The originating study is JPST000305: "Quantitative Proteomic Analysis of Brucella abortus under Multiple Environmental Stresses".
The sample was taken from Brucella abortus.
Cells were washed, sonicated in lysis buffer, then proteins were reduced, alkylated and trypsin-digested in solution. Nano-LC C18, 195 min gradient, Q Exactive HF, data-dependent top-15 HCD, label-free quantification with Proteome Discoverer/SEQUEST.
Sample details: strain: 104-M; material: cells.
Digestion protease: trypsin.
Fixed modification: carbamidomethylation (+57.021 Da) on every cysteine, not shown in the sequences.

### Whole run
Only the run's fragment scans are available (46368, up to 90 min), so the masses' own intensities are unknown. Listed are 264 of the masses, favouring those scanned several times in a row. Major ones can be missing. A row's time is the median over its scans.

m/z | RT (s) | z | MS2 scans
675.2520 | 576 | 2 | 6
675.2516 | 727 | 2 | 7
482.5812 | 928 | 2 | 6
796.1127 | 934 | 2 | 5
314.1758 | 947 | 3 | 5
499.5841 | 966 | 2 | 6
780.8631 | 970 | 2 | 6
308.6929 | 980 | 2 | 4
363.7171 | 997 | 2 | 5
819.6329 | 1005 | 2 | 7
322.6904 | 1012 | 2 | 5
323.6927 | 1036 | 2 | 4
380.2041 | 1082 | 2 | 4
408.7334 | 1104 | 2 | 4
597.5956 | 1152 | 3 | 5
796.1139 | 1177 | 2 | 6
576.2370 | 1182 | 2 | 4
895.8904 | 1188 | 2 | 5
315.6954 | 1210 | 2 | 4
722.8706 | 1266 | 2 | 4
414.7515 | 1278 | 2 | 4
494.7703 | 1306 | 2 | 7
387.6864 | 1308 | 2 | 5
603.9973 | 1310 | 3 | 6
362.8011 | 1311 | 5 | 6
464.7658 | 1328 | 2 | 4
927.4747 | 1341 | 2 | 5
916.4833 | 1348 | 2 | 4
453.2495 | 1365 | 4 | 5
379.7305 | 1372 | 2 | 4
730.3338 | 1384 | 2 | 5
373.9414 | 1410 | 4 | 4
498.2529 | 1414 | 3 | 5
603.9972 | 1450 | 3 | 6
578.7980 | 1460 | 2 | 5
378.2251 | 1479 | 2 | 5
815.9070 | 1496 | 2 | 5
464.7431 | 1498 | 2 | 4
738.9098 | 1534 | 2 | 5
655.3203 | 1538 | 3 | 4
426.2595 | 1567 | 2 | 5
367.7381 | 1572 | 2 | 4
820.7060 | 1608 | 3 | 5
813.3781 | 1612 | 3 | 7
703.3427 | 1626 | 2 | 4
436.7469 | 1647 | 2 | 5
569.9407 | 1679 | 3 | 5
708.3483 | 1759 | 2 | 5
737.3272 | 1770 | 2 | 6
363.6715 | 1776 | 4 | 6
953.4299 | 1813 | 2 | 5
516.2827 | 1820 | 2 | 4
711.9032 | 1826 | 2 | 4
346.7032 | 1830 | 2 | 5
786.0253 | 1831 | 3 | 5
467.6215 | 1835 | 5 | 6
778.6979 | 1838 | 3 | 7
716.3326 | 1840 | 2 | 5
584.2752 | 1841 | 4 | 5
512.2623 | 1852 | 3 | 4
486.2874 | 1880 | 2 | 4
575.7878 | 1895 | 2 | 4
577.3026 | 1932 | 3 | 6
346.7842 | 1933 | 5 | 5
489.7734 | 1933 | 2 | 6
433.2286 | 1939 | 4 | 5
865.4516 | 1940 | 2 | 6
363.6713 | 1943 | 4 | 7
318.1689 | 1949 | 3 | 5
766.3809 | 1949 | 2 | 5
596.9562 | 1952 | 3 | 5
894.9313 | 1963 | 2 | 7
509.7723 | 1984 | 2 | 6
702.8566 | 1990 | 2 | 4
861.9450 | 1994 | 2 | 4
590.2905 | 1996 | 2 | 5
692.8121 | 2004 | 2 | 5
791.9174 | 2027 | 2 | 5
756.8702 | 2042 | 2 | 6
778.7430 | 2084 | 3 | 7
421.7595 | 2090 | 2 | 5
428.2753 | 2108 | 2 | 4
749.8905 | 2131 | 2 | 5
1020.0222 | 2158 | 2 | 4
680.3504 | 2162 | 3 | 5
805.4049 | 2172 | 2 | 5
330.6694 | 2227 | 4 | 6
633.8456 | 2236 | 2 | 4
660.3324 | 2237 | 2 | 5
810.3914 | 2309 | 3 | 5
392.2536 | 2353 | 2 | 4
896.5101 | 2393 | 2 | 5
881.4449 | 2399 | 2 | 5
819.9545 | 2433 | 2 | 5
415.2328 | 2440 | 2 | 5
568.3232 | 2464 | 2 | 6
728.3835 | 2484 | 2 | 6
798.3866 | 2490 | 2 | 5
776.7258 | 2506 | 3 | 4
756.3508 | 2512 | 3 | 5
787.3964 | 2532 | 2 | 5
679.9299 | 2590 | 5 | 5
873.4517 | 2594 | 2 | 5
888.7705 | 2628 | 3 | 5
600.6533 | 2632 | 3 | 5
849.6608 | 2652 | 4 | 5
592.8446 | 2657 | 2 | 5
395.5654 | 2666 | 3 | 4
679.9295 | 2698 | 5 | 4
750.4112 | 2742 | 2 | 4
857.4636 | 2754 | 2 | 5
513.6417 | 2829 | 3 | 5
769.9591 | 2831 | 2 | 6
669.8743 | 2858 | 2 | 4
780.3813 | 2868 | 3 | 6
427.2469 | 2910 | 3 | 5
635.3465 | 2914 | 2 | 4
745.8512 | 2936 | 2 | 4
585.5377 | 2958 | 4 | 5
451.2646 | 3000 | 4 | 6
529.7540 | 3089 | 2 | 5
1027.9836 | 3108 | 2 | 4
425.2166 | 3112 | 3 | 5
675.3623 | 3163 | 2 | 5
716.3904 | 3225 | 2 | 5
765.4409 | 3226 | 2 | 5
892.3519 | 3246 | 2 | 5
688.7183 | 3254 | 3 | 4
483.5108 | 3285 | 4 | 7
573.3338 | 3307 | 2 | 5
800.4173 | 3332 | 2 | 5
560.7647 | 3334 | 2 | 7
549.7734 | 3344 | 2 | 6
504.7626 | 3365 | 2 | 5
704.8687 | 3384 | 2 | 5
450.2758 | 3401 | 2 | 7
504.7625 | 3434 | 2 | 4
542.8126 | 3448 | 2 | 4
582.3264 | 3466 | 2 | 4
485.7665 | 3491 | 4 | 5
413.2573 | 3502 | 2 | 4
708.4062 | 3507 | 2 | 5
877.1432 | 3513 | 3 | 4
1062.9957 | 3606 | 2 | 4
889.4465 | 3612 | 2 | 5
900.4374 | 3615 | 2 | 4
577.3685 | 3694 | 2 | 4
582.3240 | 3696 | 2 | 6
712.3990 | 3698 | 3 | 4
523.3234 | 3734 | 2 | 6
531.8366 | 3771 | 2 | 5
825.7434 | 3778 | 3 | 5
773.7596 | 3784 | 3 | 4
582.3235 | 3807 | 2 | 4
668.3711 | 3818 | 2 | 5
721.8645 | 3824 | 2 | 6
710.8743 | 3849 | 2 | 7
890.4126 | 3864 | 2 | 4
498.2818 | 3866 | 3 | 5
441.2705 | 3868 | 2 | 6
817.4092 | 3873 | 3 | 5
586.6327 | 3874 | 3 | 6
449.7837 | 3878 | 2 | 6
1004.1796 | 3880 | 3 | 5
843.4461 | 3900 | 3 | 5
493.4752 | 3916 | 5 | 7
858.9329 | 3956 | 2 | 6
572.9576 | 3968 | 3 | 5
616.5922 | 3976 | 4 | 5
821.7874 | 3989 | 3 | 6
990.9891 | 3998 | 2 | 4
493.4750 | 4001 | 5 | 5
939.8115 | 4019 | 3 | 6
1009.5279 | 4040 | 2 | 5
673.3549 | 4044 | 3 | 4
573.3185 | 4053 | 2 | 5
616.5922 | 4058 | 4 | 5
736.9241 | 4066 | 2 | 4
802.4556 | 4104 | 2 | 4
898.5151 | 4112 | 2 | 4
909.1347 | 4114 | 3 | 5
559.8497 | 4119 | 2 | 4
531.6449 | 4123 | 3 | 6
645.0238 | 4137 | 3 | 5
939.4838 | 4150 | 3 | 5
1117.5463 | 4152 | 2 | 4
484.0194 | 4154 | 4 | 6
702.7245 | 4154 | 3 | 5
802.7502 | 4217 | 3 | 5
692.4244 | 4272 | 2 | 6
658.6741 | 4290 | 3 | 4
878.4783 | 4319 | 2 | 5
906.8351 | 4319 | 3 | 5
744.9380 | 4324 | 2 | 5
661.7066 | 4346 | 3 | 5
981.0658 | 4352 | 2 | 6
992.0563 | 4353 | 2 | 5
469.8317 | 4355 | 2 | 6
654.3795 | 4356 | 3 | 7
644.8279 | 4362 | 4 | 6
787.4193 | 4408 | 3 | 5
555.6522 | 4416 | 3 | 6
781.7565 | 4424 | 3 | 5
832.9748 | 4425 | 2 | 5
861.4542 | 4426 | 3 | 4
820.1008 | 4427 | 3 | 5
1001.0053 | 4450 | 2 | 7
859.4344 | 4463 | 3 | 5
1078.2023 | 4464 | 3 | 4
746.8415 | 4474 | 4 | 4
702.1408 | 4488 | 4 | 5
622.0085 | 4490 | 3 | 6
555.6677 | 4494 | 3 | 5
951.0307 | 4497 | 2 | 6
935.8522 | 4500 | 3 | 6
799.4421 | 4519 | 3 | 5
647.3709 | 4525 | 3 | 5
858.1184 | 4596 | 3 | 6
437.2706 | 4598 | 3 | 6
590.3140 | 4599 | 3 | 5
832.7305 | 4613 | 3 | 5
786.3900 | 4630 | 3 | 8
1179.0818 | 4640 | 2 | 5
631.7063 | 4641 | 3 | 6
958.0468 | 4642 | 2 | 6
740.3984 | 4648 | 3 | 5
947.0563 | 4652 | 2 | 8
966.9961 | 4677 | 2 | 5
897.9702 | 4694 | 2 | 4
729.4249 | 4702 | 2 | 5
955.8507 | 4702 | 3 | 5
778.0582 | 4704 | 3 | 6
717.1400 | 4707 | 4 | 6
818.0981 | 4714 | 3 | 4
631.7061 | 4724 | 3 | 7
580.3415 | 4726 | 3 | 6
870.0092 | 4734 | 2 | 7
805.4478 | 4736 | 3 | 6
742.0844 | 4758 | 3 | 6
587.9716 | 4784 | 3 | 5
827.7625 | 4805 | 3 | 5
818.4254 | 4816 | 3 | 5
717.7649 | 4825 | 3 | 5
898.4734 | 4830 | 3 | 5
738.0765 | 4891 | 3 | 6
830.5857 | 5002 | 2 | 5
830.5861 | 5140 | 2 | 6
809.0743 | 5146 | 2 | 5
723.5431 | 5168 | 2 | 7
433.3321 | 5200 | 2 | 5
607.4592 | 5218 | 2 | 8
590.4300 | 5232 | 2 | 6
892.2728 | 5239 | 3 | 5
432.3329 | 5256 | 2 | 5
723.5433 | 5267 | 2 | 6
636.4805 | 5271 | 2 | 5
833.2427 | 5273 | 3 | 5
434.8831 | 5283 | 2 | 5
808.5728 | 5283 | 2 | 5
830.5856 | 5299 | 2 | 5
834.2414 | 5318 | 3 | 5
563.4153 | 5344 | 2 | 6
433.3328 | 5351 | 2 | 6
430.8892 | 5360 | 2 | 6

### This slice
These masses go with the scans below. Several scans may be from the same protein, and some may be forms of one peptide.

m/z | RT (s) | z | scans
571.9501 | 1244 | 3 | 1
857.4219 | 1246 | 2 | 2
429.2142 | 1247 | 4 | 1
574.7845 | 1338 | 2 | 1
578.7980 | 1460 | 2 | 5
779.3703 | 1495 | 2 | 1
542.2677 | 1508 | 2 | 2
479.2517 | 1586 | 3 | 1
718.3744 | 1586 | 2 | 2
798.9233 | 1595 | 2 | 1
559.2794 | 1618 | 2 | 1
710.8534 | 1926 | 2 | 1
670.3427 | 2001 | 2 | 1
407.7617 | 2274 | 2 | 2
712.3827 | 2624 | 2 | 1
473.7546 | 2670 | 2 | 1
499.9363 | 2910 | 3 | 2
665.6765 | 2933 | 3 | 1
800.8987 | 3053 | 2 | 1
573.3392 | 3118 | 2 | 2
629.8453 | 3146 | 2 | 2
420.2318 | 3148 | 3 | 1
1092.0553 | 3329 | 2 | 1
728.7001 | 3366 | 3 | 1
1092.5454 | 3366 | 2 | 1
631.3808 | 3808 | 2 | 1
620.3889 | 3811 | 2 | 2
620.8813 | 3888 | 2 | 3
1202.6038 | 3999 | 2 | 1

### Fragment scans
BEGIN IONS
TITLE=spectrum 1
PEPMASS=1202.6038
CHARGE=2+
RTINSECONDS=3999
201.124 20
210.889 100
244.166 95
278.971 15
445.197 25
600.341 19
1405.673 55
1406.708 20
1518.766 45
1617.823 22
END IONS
Peptide candidates: {"SLEDVDGAVINTNYALEAGLDPK": "fairly high"}
Source protein: Lipoprotein, YaeC family (BruAb1_2148, Q57A91)
Fragment ions:
* 244.166 = y2
* 1405.673 = y13
* 1518.766 = y14
* 445.197 = b4
* 1617.823 = y15
* 201.124 = b2
* 600.341 = y6

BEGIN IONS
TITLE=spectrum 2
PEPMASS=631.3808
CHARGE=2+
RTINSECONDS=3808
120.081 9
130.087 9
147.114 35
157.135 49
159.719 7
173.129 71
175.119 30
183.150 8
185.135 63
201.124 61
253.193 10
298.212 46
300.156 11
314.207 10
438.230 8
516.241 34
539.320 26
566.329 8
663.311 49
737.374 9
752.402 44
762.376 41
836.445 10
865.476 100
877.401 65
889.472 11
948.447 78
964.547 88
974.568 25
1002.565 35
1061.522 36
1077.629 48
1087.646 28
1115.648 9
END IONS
Peptide candidates: {"ALLVLADNGLIK + a sodium ion in place of a proton (+21.982 Da) (site open)": "fairly high"}
Source protein: Lipoprotein, YaeC family (BruAb1_2148, Q57A91)
Fragment ions:
* 865.476 = y8
* 964.547 = y9
* 157.135 = a2
* 1077.629 = y10
* 298.212 = b3
* 752.402 = y7
* 1002.565 = b10
* 147.114 = y1
* 1087.646 = a11
* 539.320 = y10^2
* 974.568 = a10
* 889.472 = b9
* 1115.648 = b11
* 130.087 = y1-17

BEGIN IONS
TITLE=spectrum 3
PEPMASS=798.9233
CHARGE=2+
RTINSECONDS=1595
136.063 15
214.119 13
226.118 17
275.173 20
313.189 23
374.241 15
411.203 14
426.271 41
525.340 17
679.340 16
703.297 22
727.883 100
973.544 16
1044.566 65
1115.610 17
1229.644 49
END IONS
Peptide candidates: {"AAPQNAAAAAAVADKEK": "fairly high"}
Source protein: Cytochrome c family protein (BruAb2_0829, Q577G2)
Fragment ions:
* 727.883 = y15^2
* 1044.566 = y11
* 1229.644 = y13
* 313.189 = int. AAAV
* 1115.610 = y12
* 226.118 = int. PQ
* 973.544 = y10
* 214.119 = int. AAA

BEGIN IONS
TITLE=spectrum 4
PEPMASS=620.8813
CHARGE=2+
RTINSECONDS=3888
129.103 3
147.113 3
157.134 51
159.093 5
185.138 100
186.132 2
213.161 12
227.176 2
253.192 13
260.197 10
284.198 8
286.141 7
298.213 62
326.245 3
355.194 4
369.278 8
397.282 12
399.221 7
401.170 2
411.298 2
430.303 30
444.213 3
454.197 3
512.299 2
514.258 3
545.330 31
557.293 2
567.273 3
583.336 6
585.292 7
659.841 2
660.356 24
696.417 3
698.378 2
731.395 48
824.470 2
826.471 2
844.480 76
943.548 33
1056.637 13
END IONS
Compared with scan 2, the neutral mass is about 21.00 Da lighter. Shared peaks include scan 2's b3 and y1. Shifted by that mass: that scan's y7 to 731.395, y8 to 844.480, y9 to 943.548, y10 to 1056.637.
Peptide candidates: {"ALLVLADN[Deamidated]GLIK": "high"}
Source protein: Lipoprotein, YaeC family (BruAb1_2148, Q57A91)
Fragment ions:
* 844.480 = y8
* 298.213 = b3
* 157.134 = a2
* 731.395 = y7
* 943.548 = y9
* 545.330 = y5
* 430.303 = y4
* 660.356 = y6
* 1056.637 = y10
* 213.161 = int. LV
* 397.282 = b4
* 260.197 = y2
* 284.198 = int. VLA
* 286.141 = int. N[Deamidated]GL
* 147.113 = y1
* 326.245 = int. LLV
* 129.103 = y1-18
* 401.170 = int. DN[Deamidated]GL
* 826.471 = y8-18
* 227.176 = int. LL

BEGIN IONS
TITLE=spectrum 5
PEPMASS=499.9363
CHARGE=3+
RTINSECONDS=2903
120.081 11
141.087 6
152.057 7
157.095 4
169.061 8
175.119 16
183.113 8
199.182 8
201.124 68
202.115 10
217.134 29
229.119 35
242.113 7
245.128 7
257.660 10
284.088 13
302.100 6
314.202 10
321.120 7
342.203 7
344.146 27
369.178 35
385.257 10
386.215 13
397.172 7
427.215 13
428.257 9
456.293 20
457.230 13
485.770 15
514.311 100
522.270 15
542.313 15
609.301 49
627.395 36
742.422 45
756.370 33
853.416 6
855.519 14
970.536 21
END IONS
Peptide candidates: {"EGDIIDIDIPNRK": "high"}
Source protein: Dihydroxy-acid dehydratase (ilvD, Q57FS2)
Fragment ions:
* 514.311 = y4
* 201.124 = int. DI-28
* 742.422 = y6
* 627.395 = y5
* 229.119 = int. DI
* 344.146 = int. DID
* 970.536 = y8
* 542.313 = y9^2
* 485.770 = y8^2
* 284.088 = b3-18
* 457.230 = int. DIID
* 257.660 = y4^2
* 314.202 = y5^2
* 428.257 = y7^2
* 169.061 = b2-18
* 397.172 = b4-18
* 342.203 = int. DII
* 302.100 = b3
Likely also present: SGPFSAFER [z=2] - y1 175.119, b3 242.113, y4 522.270, y5 609.301, y6 756.370

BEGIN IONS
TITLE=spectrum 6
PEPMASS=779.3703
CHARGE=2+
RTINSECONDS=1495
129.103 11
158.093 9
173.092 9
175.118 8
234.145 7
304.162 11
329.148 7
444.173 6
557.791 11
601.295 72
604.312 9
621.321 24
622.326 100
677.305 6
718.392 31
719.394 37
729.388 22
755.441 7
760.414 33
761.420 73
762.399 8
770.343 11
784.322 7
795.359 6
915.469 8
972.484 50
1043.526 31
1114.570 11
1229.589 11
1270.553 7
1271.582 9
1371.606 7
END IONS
Peptide candidates: {"AEQDAAGWKPAEER": "high"}
Source protein: Dihydroxy-acid dehydratase (ilvD, Q57FS2)
Fragment ions:
* 601.295 = y5
* 972.484 = y8
* 1043.526 = y9
* 729.388 = y6
* 1114.570 = y10
* 304.162 = y2
* 1229.589 = y11
* 557.791 = y10^2
* 173.092 = a2
* 158.093 = y1-17
* 175.118 = y1
* 915.469 = y7
* 329.148 = b3
* 444.173 = b4

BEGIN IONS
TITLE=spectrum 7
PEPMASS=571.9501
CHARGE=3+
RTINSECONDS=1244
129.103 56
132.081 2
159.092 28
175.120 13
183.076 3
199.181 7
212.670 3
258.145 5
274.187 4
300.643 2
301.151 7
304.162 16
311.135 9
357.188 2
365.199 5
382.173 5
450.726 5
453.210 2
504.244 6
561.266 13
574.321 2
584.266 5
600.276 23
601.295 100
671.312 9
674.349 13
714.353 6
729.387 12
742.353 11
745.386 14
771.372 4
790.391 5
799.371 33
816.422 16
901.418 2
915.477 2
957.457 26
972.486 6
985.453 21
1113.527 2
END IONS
Relative to scan 6, this peptide measures about 156.10 Da heavier. The peaks in common include scan 6's y1, y2, y5, y6, y7 and y8. Shifted by that mass: scan 6's b4 to 600.276 (b5 here).
Peptide candidates: {"RAEQDAAGWKPAEER": "high"}
Source protein: Dihydroxy-acid dehydratase (ilvD, Q57FS2)
Fragment ions:
* 601.295 = y5
* 799.371 = b8
* 159.092 = Imm-W
* 957.457 = a9
* 600.276 = b5
* 985.453 = b9
* 304.162 = y2
* 175.120 = y1
* 729.387 = y6
* 742.353 = b7
* 671.312 = b6
* 301.151 = y5^2
* 504.244 = y4
* 972.486 = y8
* 714.353 = a7
* 584.266 = y5-17
* 365.199 = y6^2
* 771.372 = a8
* 300.643 = b5^2
* 915.477 = y7
* 357.188 = b3

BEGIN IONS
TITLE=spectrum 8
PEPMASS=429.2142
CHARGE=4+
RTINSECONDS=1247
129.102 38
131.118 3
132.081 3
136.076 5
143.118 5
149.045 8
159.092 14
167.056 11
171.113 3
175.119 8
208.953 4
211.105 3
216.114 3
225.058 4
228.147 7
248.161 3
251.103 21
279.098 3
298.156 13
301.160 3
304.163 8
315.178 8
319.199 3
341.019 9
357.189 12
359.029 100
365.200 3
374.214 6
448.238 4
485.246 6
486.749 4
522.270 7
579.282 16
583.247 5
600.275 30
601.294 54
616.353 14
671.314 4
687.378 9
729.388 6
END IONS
Same neutral mass as scan 7, at another charge and at about the same time. The peaks in common include scan 7's b3, b5, b6, y1, y2, y5, y6 and y6^2.
Peptide candidates: {"RAEQDAAGWKPAEER": "high"}
Source protein: Dihydroxy-acid dehydratase (ilvD, Q57FS2)
Fragment ions:
* 601.294 = y5
* 600.275 = b5
* 159.092 = Imm-W
* 357.189 = b3
* 304.163 = y2
* 175.119 = y1
* 228.147 = b2
* 522.270 = y9^2
* 485.246 = b4
* 729.388 = y6
* 583.247 = b5-17
* 671.314 = b6
* 486.749 = y8^2
* 365.200 = y6^2

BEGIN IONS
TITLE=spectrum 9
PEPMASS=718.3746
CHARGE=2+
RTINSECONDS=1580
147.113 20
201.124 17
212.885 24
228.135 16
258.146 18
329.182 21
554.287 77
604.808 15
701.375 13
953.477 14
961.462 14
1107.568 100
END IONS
Peptide candidates: {"AGVTPGPHAQIMEK": "fairly high"}
Source protein: Lipoprotein, YaeC family (BruAb1_2148, Q57A91)
Fragment ions:
* 1107.568 = y10
* 554.287 = y10^2
* 329.182 = b4
* 147.113 = y1
* 258.146 = y2-18
* 201.124 = int. VT
* 228.135 = b3
* 604.808 = y11^2

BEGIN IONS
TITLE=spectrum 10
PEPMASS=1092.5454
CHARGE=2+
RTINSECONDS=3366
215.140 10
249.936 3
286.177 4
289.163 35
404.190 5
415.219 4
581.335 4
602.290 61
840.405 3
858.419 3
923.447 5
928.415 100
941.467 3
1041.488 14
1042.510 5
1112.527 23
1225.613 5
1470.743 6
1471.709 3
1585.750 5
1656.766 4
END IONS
Peptide candidates: {"TIAELADGSTIAIPNDPTN[Deamidated]GGR": "high"}
Source protein: Lipoprotein, YaeC family (BruAb1_2148, Q57A91)
Fragment ions:
* 928.415 = y9
* 602.290 = y6
* 289.163 = y3
* 1112.527 = y11
* 1041.488 = y10
* 215.140 = b2
* 1225.613 = y12
* 404.190 = y4
* 1585.750 = y16
* 581.335 = b6-18
* 415.219 = b4
* 286.177 = b3
* 840.405 = b9-18
* 941.467 = b10-18
* 858.419 = b9

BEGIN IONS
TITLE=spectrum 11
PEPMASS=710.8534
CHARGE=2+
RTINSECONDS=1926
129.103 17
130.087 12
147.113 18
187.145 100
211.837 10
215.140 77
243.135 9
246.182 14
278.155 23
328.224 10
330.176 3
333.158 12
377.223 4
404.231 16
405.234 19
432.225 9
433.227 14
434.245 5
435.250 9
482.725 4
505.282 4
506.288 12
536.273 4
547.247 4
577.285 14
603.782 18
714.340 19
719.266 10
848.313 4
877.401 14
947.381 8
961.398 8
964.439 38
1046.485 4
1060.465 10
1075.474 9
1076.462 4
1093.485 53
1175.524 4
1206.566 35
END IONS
Peptide candidates: {"TLIESYHSDEVK": "high"}
Source protein: Lipoprotein, YaeC family (BruAb1_2148, Q57A91)
Fragment ions:
* 187.145 = a2
* 215.140 = b2
* 1093.485 = y9
* 964.439 = y8
* 1206.566 = y10
* 714.340 = y6
* 147.113 = y1
* 603.782 = y10^2
* 129.103 = y1-18
* 246.182 = y2
* 577.285 = y5
* 877.401 = y7
* 130.087 = y1-17
* 328.224 = b3
* 1075.474 = y9-18
* 243.135 = int. IE
* 547.247 = y9^2
* 1076.462 = y9-17
* 482.725 = y8^2
* 1046.485 = b9
* 1175.524 = b10

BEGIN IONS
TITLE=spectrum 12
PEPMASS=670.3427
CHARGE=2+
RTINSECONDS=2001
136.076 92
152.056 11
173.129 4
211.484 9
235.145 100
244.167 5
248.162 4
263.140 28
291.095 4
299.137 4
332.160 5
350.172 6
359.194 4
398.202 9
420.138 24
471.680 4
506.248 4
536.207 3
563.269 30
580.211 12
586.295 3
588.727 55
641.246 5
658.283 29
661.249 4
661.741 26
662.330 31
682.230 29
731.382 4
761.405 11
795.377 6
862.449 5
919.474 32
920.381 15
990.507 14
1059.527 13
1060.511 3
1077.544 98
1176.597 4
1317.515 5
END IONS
Peptide candidates: {"YVSAGTVVGEETK": "high"}
Source protein: Cytochrome c family protein (BruAb2_0829, Q577G2)
Fragment ions:
* 235.145 = a2
* 1077.544 = y11
* 136.076 = Imm-Y
* 919.474 = y9
* 662.330 = y6
* 563.269 = y5
* 263.140 = b2
* 990.507 = y10
* 1059.527 = y11-18
* 761.405 = y7
* 350.172 = b3
* 862.449 = y8
* 332.160 = b3-18
* 1176.597 = y12
* 248.162 = y2
* 359.194 = y3-18
* 506.248 = y4
* 1060.511 = y11-17

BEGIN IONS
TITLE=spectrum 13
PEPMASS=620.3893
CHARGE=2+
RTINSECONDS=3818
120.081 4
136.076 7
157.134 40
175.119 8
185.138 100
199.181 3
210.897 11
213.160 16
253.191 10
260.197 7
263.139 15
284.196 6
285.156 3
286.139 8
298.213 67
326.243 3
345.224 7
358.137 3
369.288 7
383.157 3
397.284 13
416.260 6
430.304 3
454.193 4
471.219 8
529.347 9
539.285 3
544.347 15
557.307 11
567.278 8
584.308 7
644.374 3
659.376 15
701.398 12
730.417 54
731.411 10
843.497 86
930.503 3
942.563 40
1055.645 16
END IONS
Compared with scan 4, the neutral mass is about 0.98 Da lighter. The peaks in common include scan 4's b3, b4, y2 and y4. Moved by the same mass: that scan's y5 to 544.347, y6 to 659.376, y7 to 730.417, y8 to 843.497, y9 to 942.563.
Peptide candidates: {"ALLVLADNGLIK": "high"}
Source protein: Lipoprotein, YaeC family (BruAb1_2148, Q57A91)
Fragment ions:
* 843.497 = y8
* 298.213 = b3
* 730.417 = y7
* 157.134 = a2
* 942.563 = y9
* 1055.645 = y10
* 213.160 = int. LV
* 544.347 = y5
* 659.376 = y6
* 397.284 = b4
* 260.197 = y2
* 369.288 = a4
* 284.196 = int. VLA
* 326.243 = int. LLV
* 358.137 = int. ADNG
* 430.304 = y4
* 285.156 = int. NGL
Likely also present: GDIIADGPSTDLGDLALGR [z=3] - y1 175.119, b3 286.139, y3 345.224, y4 416.260, y5 529.347, y6 644.374, y7 701.398

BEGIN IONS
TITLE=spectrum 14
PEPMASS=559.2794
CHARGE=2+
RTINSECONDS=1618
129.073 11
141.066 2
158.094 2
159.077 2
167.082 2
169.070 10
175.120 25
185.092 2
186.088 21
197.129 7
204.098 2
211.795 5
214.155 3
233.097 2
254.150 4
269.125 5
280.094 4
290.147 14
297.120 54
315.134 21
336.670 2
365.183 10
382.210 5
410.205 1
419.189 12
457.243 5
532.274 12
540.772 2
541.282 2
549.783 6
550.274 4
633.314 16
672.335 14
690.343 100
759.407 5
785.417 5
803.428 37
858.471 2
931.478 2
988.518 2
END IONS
Peptide candidates: {"EGQIGTIEDR": "high"}
Source protein: Cytochrome c family protein (BruAb2_0829, Q577G2)
Fragment ions:
* 690.343 = y6
* 297.120 = b3-18
* 803.428 = y7
* 175.120 = y1
* 315.134 = b3
* 186.088 = int. GQ
* 290.147 = y2
* 672.335 = y6-18
* 532.274 = y4
* 419.189 = y3
* 785.417 = y7-18
* 457.243 = y8-18^2
* 550.274 = precursor-18^2
* 988.518 = y9
* 158.094 = y1-17
* 159.077 = a2
* 931.478 = y8
* 336.670 = y6-18^2
* 410.205 = b4-18

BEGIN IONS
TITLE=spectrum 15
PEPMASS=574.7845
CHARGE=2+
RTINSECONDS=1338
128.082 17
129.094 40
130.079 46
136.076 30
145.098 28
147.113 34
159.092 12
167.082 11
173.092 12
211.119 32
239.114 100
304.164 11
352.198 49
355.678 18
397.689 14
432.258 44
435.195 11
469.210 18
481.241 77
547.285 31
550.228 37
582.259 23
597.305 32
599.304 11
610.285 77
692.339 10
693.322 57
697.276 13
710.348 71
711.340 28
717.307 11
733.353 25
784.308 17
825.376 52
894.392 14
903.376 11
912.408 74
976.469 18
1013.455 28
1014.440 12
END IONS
Peptide candidates: {"TADKDADWVK": "high"}
Source protein: Lipoprotein, YaeC family (BruAb1_2148, Q57A91)
Fragment ions:
* 432.258 = y3
* 147.113 = y1
* 547.285 = y4
* 145.098 = a2
* 733.353 = y6
* 976.469 = y8
* 173.092 = b2
* 159.092 = Imm-W
* 903.376 = b8
* 717.307 = b7

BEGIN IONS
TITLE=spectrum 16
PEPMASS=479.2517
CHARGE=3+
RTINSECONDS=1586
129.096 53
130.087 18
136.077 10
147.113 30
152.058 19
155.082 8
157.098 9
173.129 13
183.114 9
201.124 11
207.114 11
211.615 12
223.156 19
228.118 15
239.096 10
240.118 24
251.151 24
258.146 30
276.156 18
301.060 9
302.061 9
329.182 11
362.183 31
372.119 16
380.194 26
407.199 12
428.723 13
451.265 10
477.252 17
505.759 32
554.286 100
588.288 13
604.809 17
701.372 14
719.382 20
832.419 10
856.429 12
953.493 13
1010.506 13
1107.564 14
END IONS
Same neutral mass as scan 9, in a different charge state and at about the same time. Recurring here: scan 9's b4, y1, y10, y10^2 and y11^2.
Peptide candidates: {"AGVTPGPHAQIMEK": "high"}
Source protein: Lipoprotein, YaeC family (BruAb1_2148, Q57A91)
Fragment ions:
* 554.286 = y10^2
* 505.759 = y9^2
* 258.146 = y2-18
* 147.113 = y1
* 719.382 = y6
* 276.156 = y2
* 130.087 = y1-17
* 477.252 = y8^2
* 604.809 = y11^2
* 1107.564 = y10
* 701.372 = y6-18
* 953.493 = y8
* 588.288 = int. PGPHAQ
* 1010.506 = y9
* 173.129 = int. VT-28
* 428.723 = y7^2
* 407.199 = y3
* 856.429 = y7
* 201.124 = int. VT
* 329.182 = b4
* 157.098 = int. GV
* 183.114 = int. VT-18
* 155.082 = int. PG

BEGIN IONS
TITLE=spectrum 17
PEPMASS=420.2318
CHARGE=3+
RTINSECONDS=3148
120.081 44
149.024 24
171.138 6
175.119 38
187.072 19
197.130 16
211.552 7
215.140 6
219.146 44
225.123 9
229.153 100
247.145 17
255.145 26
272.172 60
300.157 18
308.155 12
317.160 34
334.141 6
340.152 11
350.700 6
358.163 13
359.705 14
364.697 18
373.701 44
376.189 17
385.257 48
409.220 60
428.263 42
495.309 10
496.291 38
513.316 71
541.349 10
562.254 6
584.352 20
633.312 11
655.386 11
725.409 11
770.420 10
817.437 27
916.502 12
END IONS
Peptide candidates: {"FVELDAAQLPR": "high"}
Source protein: Lipoprotein, YaeC family (BruAb1_2148, Q57A91)
Fragment ions:
* 513.316 = y4
* 272.172 = y2
* 385.257 = y3
* 120.081 = Imm-F
* 175.119 = y1
* 496.291 = y4-17
* 255.145 = y2-17
* 584.352 = y5
* 187.072 = int. DA
* 300.157 = int. LDA
* 376.189 = b3
* 247.145 = b2
* 358.163 = int. ELD
* 340.152 = int. ELD-18
* 655.386 = y6
* 770.420 = y7
* 495.309 = y4-18

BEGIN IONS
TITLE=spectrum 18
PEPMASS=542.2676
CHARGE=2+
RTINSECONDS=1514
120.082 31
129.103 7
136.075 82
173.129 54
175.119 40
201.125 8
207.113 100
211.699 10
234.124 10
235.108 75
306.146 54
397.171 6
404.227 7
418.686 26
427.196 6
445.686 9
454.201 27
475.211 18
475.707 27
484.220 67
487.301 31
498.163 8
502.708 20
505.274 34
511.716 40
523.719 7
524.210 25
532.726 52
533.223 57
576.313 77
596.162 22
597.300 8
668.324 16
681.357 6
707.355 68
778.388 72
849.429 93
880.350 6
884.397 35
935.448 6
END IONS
Peptide candidates: {"AYAAMATSAAR": "high"}
Source protein: Dihydroxy-acid dehydratase (ilvD, Q57FS2)
Fragment ions:
* 207.113 = a2
* 849.429 = y9
* 136.075 = Imm-Y
* 576.313 = y6
* 235.108 = b2
* 778.388 = y8
* 707.355 = y7
* 306.146 = b3
* 175.119 = y1
* 505.274 = y5
* 404.227 = y4

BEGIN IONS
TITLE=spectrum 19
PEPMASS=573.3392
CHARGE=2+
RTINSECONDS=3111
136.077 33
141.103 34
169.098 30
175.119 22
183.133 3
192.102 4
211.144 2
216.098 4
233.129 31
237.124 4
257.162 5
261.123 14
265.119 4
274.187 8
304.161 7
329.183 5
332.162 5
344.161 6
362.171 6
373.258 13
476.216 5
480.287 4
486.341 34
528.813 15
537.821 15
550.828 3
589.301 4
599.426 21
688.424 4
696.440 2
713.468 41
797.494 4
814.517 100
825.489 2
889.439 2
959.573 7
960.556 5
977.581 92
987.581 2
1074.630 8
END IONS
Peptide candidates: {"APYTNILVVR": "high"}
Source protein: Lipoprotein, YaeC family (BruAb1_2148, Q57A91)
Fragment ions:
* 814.517 = y7
* 977.581 = y8
* 713.468 = y6
* 141.103 = a2
* 486.341 = y4
* 136.077 = Imm-Y
* 233.129 = int. PY-28
* 169.098 = b2
* 175.119 = y1
* 599.426 = y5
* 528.813 = y9-18^2
* 537.821 = y9^2
* 261.123 = int. PY
* 373.258 = y3
* 1074.630 = y9
* 274.187 = y2
* 959.573 = y8-18
* 362.171 = int. PYT
* 344.161 = int. PYT-18
* 257.162 = y2-17
* 476.216 = int. PYTN
* 960.556 = y8-17
* 332.162 = b3
* 329.183 = int. TNI
* 237.124 = int. YT-28
* 216.098 = int. TN
* 589.301 = int. PYTNI
* 480.287 = y8-18^2
* 797.494 = y7-17
* 265.119 = int. YT
* 696.440 = y6-17

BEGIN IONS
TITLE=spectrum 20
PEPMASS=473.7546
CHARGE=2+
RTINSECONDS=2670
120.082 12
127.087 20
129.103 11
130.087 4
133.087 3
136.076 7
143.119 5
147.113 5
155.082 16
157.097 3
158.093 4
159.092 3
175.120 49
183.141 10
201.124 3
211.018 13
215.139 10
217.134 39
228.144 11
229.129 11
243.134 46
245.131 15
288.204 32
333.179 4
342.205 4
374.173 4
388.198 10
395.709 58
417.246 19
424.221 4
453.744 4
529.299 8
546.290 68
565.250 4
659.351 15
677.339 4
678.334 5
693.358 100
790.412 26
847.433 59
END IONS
Peptide candidates: {"VGPFEEIR": "high"}
Source protein: Cytochrome c family protein (BruAb2_0829, Q577G2)
Fragment ions:
* 693.358 = y5
* 546.290 = y4
* 847.433 = y7
* 395.709 = y6^2
* 175.120 = y1
* 243.134 = int. EI
* 217.134 = int. PF-28
* 288.204 = y2
* 790.412 = y6
* 127.087 = int. GP-28
* 417.246 = y3
* 155.082 = int. GP
* 245.131 = int. PF
* 120.082 = Imm-F
* 129.103 = a2
* 215.139 = int. EI-28
* 158.093 = y1-17
* 424.221 = y7^2
* 374.173 = int. PFE
* 157.097 = b2

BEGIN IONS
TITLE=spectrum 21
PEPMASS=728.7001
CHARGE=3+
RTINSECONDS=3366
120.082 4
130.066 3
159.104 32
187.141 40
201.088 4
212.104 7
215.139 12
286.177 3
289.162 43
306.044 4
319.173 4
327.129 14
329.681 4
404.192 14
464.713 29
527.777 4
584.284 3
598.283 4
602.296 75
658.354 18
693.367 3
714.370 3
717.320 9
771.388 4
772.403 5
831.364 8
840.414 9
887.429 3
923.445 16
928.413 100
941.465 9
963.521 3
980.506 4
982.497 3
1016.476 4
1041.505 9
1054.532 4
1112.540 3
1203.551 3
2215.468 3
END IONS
Same neutral mass as scan 10, at another charge and at about the same time. Shared peaks include that scan's b2, b3, y3, y4, y6, y9, y10 and y11.
Peptide candidates: {"TIAELADGSTIAIPNDPTN[Deamidated]GGR": "high"}
Source protein: Lipoprotein, YaeC family (BruAb1_2148, Q57A91)
Fragment ions:
* 928.413 = y9
* 602.296 = y6
* 289.162 = y3
* 187.141 = a2
* 464.713 = y9^2
* 327.129 = int. PND
* 404.192 = y4
* 215.139 = b2
* 941.465 = b10-18
* 840.414 = b9-18
* 717.320 = y7
* 1041.505 = y10
* 831.364 = y8
* 212.104 = int. PN
* 771.388 = b8
* 201.088 = int. AE
* 1054.532 = b11-18
* 1112.540 = y11
* 584.284 = y6-18
* 286.177 = b3
* 714.370 = b7

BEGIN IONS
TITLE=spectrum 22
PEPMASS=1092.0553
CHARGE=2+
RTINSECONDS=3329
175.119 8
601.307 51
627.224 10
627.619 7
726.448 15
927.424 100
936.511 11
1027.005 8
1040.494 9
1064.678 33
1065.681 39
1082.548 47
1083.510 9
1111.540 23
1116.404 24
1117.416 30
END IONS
Relative to scan 10, this peptide measures about 0.98 Da lighter. Moved by the same mass: that scan's y6 to 601.307, y9 to 927.424, y10 to 1040.494, y11 to 1111.540.
Peptide candidates: {"TIAELADGSTIAIPNDPTNGGR": "low"}
Source protein: Lipoprotein, YaeC family (BruAb1_2148, Q57A91), if the peptide is right
Fragment ions:
* 927.424 = y9
* 601.307 = y6
* 1111.540 = y11
* 1040.494 = y10
* 175.119 = y1

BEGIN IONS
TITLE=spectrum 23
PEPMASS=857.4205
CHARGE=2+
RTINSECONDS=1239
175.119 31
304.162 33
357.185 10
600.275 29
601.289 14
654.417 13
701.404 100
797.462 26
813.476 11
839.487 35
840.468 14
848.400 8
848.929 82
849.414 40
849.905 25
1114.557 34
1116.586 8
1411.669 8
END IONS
The same neutral mass as scan 8, in a different charge state and at about the same time. Shared peaks include scan 8's b3, b5, y1, y2 and y5.
Peptide candidates: {"RAEQDAAGWKPAEER": "fairly high"}
Source protein: Dihydroxy-acid dehydratase (ilvD, Q57FS2)
Fragment ions:
* 1114.557 = y10
* 304.162 = y2
* 175.119 = y1
* 600.275 = b5
* 601.289 = y5
* 357.185 = b3
* 848.400 = precursor-18^2

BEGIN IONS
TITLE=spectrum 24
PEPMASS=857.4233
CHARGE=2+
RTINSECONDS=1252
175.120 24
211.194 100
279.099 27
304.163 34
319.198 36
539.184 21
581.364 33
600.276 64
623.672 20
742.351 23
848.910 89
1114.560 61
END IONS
Same neutral mass as scan 7, in a different charge state and at about the same time. The peaks in common include that scan's b5, b7, y1 and y2.
Peptide candidates: {"RAEQDAAGWKPAEER": "fairly high"}
Source protein: Dihydroxy-acid dehydratase (ilvD, Q57FS2)
Fragment ions:
* 848.910 = precursor-17^2
* 600.276 = b5
* 1114.560 = y10
* 304.163 = y2
* 175.120 = y1
* 742.351 = b7

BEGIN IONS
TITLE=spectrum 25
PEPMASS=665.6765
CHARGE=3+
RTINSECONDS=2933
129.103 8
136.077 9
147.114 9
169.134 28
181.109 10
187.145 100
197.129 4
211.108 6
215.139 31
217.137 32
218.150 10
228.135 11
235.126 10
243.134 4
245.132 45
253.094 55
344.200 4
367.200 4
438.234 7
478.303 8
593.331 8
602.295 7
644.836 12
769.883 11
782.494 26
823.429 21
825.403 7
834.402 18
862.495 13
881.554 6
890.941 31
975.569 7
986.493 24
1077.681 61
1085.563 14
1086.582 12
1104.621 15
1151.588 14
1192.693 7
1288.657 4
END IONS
Compared with scan 11, the neutral mass is about 574.32 Da heavier. The peaks in common include scan 11's b2 and y1. Shifted by that mass, divided by the ion's charge: that scan's y5 to 1151.588 (y10 here), y6 to 1288.657 (y11 here), y8^2 to 769.883 (y13^2 here), y9^2 to 834.402 (y14^2 here), y10^2 to 890.941 (y15^2 here).
Peptide candidates: {"TLIESYHSDEVKDFIAK": "high"}
Source protein: Lipoprotein, YaeC family (BruAb1_2148, Q57A91)
Fragment ions:
* 187.145 = a2
* 215.139 = b2
* 890.941 = y15^2
* 834.402 = y14^2
* 1151.588 = y10
* 644.836 = y11^2
* 769.883 = y13^2
* 218.150 = y2
* 136.077 = Imm-Y
* 147.114 = y1
* 129.103 = y1-18
* 478.303 = y4
* 593.331 = y5
* 825.403 = y14-18^2
* 197.129 = b2-18
* 1288.657 = y11

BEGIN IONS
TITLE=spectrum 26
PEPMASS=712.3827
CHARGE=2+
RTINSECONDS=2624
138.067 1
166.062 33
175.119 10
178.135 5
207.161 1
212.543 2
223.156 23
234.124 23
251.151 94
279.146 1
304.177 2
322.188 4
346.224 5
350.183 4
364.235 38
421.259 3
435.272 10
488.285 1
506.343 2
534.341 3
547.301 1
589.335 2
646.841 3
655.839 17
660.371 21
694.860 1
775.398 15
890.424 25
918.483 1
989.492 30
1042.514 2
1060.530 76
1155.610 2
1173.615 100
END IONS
Peptide candidates: {"IHLAVDDATLAER": "high"}
Source protein: Dihydroxy-acid dehydratase (ilvD, Q57FS2)
Fragment ions:
* 1173.615 = y11
* 251.151 = b2
* 1060.530 = y10
* 364.235 = b3
* 989.492 = y9
* 890.424 = y8
* 223.156 = a2
* 660.371 = y6
* 655.839 = y12^2
* 775.398 = y7
* 435.272 = b4
* 175.119 = y1
* 346.224 = b3-18
* 322.188 = int. HLA
* 646.841 = y12-18^2
* 421.259 = int. HLAV
* 534.341 = b5
* 1042.514 = y10-18
* 506.343 = a5
* 1155.610 = y11-18
* 589.335 = y5
* 488.285 = y4

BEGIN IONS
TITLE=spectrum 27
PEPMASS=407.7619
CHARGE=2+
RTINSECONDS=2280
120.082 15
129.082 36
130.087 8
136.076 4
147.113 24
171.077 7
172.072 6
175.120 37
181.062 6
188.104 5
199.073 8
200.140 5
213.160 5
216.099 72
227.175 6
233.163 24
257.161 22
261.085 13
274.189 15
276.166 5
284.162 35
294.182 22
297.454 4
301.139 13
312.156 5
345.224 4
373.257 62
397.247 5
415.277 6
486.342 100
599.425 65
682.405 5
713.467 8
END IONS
Compared with scan 19, this peptide measures about 331.15 Da lighter. Shared peaks include that scan's y1, y2, y3, y4, y5 and y6.
Peptide candidates: {"TNILVVR": "high"}
Source protein: Lipoprotein, YaeC family (BruAb1_2148, Q57A91)
Fragment ions:
* 486.342 = y4
* 216.099 = b2
* 599.425 = y5
* 373.257 = y3
* 175.120 = y1
* 257.161 = y2-17
* 274.189 = y2
* 199.073 = b2-17
* 713.467 = y6
* 227.175 = int. IL
* 312.156 = b3-17
* 213.160 = int. LV
* 188.104 = a2

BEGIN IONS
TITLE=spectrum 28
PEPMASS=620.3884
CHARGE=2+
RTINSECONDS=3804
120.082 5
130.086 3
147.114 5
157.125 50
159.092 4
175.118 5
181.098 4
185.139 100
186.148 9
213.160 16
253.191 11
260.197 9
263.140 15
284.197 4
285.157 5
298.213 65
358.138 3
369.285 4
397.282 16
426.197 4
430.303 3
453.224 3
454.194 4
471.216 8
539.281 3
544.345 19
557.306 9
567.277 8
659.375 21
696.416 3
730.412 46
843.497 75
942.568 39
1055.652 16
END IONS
Same precursor as scan 13 and at about the same time. Shared peaks include scan 13's y2, y4, y5, y6, y7, y8, y9 and y10.
Peptide candidates: {"ALLVLADNGLIK": "high"}
Source protein: Lipoprotein, YaeC family (BruAb1_2148, Q57A91)
Fragment ions:
* 843.497 = y8
* 298.213 = b3
* 730.412 = y7
* 942.568 = y9
* 659.375 = y6
* 544.345 = y5
* 213.160 = int. LV
* 397.282 = b4
* 1055.652 = y10
* 260.197 = y2
* 285.157 = int. NGL
* 147.114 = y1
* 369.285 = a4
* 284.197 = int. VLA
* 130.086 = y1-17
* 358.138 = int. ADNG
* 430.303 = y4

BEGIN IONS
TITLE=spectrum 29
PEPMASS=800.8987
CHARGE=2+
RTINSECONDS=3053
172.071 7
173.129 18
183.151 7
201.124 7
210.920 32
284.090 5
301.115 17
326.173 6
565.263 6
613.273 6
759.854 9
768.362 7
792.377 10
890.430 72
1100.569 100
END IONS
Peptide candidates: {"SLNGEPLPLDSAEMK": "fairly high"}
Source protein: Cytochrome c family protein (BruAb2_0829, Q577G2)
Fragment ions:
* 1100.569 = y10
* 890.430 = y8
* 173.129 = a2
* 301.115 = int. NGE
* 792.377 = precursor-17^2
* 172.071 = int. NG
* 201.124 = b2
* 565.263 = y5
* 326.173 = int. PLD

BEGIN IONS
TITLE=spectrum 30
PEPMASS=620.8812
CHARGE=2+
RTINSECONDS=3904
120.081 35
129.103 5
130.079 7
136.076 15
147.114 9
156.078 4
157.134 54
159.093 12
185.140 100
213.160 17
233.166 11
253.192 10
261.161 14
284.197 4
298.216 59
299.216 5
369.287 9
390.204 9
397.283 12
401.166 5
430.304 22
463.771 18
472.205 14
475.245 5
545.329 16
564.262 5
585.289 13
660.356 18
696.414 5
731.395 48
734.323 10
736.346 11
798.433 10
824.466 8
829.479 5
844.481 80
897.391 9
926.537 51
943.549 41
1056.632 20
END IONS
The same precursor as scan 4 and at about the same time. The peaks in common include that scan's y1, y4, y5, y6, y7, y8, y9 and y10.
Peptide candidates: {"ALLVLADN[Deamidated]GLIK": "high"}
Source protein: Lipoprotein, YaeC family (BruAb1_2148, Q57A91)
Fragment ions:
* 844.481 = y8
* 298.216 = b3
* 157.134 = a2
* 731.395 = y7
* 943.549 = y9
* 430.304 = y4
* 1056.632 = y10
* 660.356 = y6
* 213.160 = int. LV
* 545.329 = y5
* 397.283 = b4
* 369.287 = a4
* 147.114 = y1
* 129.103 = y1-18
* 401.166 = int. DN[Deamidated]GL
* 284.197 = int. VLA

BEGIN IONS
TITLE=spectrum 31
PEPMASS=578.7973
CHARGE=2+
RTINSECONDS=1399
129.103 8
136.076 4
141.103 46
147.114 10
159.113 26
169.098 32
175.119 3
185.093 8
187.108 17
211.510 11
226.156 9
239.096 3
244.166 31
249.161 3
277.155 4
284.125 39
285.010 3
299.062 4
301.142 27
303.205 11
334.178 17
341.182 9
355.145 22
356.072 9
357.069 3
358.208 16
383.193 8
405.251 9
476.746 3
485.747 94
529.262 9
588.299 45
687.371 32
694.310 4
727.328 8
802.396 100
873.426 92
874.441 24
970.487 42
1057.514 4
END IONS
Peptide candidates: {"VSPADVTENPK": "high"}
Source protein: Lipoprotein, YaeC family (BruAb1_2148, Q57A91)
Fragment ions:
* 802.396 = y7
* 485.747 = y9^2
* 873.426 = y8
* 588.299 = y5
* 970.487 = y9
* 284.125 = int. PAD
* 687.371 = y6
* 169.098 = b2-18
* 244.166 = y2
* 159.113 = a2
* 187.108 = b2
* 358.208 = y3
* 147.114 = y1
* 341.182 = y3-17
* 226.156 = y2-18
* 529.262 = y10^2
* 129.103 = y1-18
* 383.193 = int. PADV
* 185.093 = int. SP
* 1057.514 = y10

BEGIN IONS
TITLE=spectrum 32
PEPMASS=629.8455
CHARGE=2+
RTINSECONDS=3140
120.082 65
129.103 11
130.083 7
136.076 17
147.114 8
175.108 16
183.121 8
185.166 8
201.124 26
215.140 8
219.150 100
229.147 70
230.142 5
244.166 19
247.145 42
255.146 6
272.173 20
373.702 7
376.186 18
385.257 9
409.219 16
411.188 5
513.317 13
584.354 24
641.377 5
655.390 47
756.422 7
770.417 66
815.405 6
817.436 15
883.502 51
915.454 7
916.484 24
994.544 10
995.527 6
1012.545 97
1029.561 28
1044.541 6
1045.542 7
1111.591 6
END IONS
The same neutral mass as scan 17, in a different charge state and at about the same time. The peaks in common include scan 17's b2, b3, y2, y3, y4, y5, y6 and y7.
Peptide candidates: {"FVELDAAQLPR": "high"}
Source protein: Lipoprotein, YaeC family (BruAb1_2148, Q57A91)
Fragment ions:
* 219.150 = a2
* 1012.545 = y9
* 770.417 = y7
* 120.082 = Imm-F
* 883.502 = y8
* 655.390 = y6
* 247.145 = b2
* 584.354 = y5
* 272.173 = y2
* 376.186 = b3
* 513.317 = y4
* 994.544 = y9-18
* 385.257 = y3
* 995.527 = y9-17
* 255.146 = y2-17

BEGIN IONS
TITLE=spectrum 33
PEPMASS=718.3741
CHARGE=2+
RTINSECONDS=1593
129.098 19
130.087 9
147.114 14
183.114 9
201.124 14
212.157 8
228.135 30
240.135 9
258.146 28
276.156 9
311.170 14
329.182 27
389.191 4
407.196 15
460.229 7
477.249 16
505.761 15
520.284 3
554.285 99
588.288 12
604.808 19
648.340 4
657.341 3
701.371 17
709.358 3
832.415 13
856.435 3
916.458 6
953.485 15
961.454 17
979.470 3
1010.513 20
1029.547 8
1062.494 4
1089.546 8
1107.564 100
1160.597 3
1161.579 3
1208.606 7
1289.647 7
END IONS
The same neutral mass as scan 16, in a different charge state and at about the same time. The peaks in common include that scan's y7, y8, y8^2, y9, y9^2, y10, y10^2 and y11^2.
Peptide candidates: {"AGVTPGPHAQIMEK": "high"}
Source protein: Lipoprotein, YaeC family (BruAb1_2148, Q57A91)
Fragment ions:
* 1107.564 = y10
* 554.285 = y10^2
* 228.135 = b3
* 258.146 = y2-18
* 329.182 = b4
* 1010.513 = y9
* 604.808 = y11^2
* 701.371 = y6-18
* 477.249 = y8^2
* 505.761 = y9^2
* 407.196 = y3
* 953.485 = y8
* 147.114 = y1
* 201.124 = int. VT
* 311.170 = b4-18
* 588.288 = int. PGPHAQ
* 130.087 = y1-17
* 276.156 = y2
* 183.114 = int. VT-18
* 1029.547 = b11
* 1089.546 = y10-18
* 1208.606 = y11
* 1289.647 = b13
* 460.229 = int. PGPHA
* 916.458 = b10
* 389.191 = y3-18
* 648.340 = y5
* 709.358 = precursor-18^2
* 856.435 = y7
* 1160.597 = b12
* 520.284 = y4

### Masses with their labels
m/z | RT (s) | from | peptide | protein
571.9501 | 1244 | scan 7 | RAEQDAAGWKPAEER | ilvD
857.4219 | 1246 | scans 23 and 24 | RAEQDAAGWKPAEER | ilvD
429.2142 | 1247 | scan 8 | RAEQDAAGWKPAEER | ilvD
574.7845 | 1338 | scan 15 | TADKDADWVK | Lipoprotein, YaeC family (Q57A91)
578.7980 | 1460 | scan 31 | VSPADVTENPK | Lipoprotein, YaeC family (Q57A91)
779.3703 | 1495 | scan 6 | AEQDAAGWKPAEER | ilvD
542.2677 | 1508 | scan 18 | AYAAMATSAAR | ilvD
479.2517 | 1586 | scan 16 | AGVTPGPHAQIMEK | Lipoprotein, YaeC family (Q57A91)
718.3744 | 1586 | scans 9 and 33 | AGVTPGPHAQIMEK | Lipoprotein, YaeC family (Q57A91)
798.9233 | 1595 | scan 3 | AAPQNAAAAAAVADKEK | Cytochrome c family protein (Q577G2)
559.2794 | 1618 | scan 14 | EGQIGTIEDR | Cytochrome c family protein (Q577G2)
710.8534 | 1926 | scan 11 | TLIESYHSDEVK | Lipoprotein, YaeC family (Q57A91)
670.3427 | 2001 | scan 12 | YVSAGTVVGEETK | Cytochrome c family protein (Q577G2)
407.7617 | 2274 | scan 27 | TNILVVR | Lipoprotein, YaeC family (Q57A91)
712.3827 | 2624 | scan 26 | IHLAVDDATLAER | ilvD
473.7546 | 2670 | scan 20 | VGPFEEIR | Cytochrome c family protein (Q577G2)
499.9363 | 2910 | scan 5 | EGDIIDIDIPNRK | ilvD
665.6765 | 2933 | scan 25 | TLIESYHSDEVKDFIAK | Lipoprotein, YaeC family (Q57A91)
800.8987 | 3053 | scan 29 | SLNGEPLPLDSAEMK | Cytochrome c family protein (Q577G2)
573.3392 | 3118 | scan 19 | APYTNILVVR | Lipoprotein, YaeC family (Q57A91)
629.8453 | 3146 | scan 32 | FVELDAAQLPR | Lipoprotein, YaeC family (Q57A91)
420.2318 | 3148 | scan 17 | FVELDAAQLPR | Lipoprotein, YaeC family (Q57A91)
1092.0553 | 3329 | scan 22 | TIAELADGSTIAIPNDPTNGGR (uncertain) | Lipoprotein, YaeC family (Q57A91), if the peptide is right
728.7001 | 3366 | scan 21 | TIAELADGSTIAIPNDPTN[Deamidated]GGR | Lipoprotein, YaeC family (Q57A91)
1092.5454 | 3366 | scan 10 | TIAELADGSTIAIPNDPTN[Deamidated]GGR | Lipoprotein, YaeC family (Q57A91)
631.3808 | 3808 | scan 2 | ALLVLADNGLIK + a sodium ion in place of a proton (+21.982 Da) (site open) | Lipoprotein, YaeC family (Q57A91)
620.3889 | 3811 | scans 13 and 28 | ALLVLADNGLIK | Lipoprotein, YaeC family (Q57A91)
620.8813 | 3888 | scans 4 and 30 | ALLVLADN[Deamidated]GLIK | Lipoprotein, YaeC family (Q57A91)
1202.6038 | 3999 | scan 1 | SLEDVDGAVINTNYALEAGLDPK | Lipoprotein, YaeC family (Q57A91)

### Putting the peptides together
- Scans 1, 2, 4, 9, 10, 11, 13, 15, 16, 17, 19, 21, 25, 27, 28, 30, 31, 32 and 33: 11 peptides of Lipoprotein, YaeC family (BruAb1_2148, Q57A91). These scans cover residues 26-39, 113-146, 155-165, 169-202 and 213-249 of its 259 residues. Scan 22 may belong here too.
- Scans 3, 12, 14, 20 and 29: 5 peptides of Cytochrome c family protein (BruAb2_0829, Q577G2). These scans cover residues 48-64, 159-168, 176-190, 198-210 and 354-361 of its 372 residues.
- Scans 5, 6, 7, 8, 18, 23, 24 and 26: 5 peptides of Dihydroxy-acid dehydratase (ilvD, Q57FS2). These scans cover residues 543-583 and 593-603 of its 611 residues.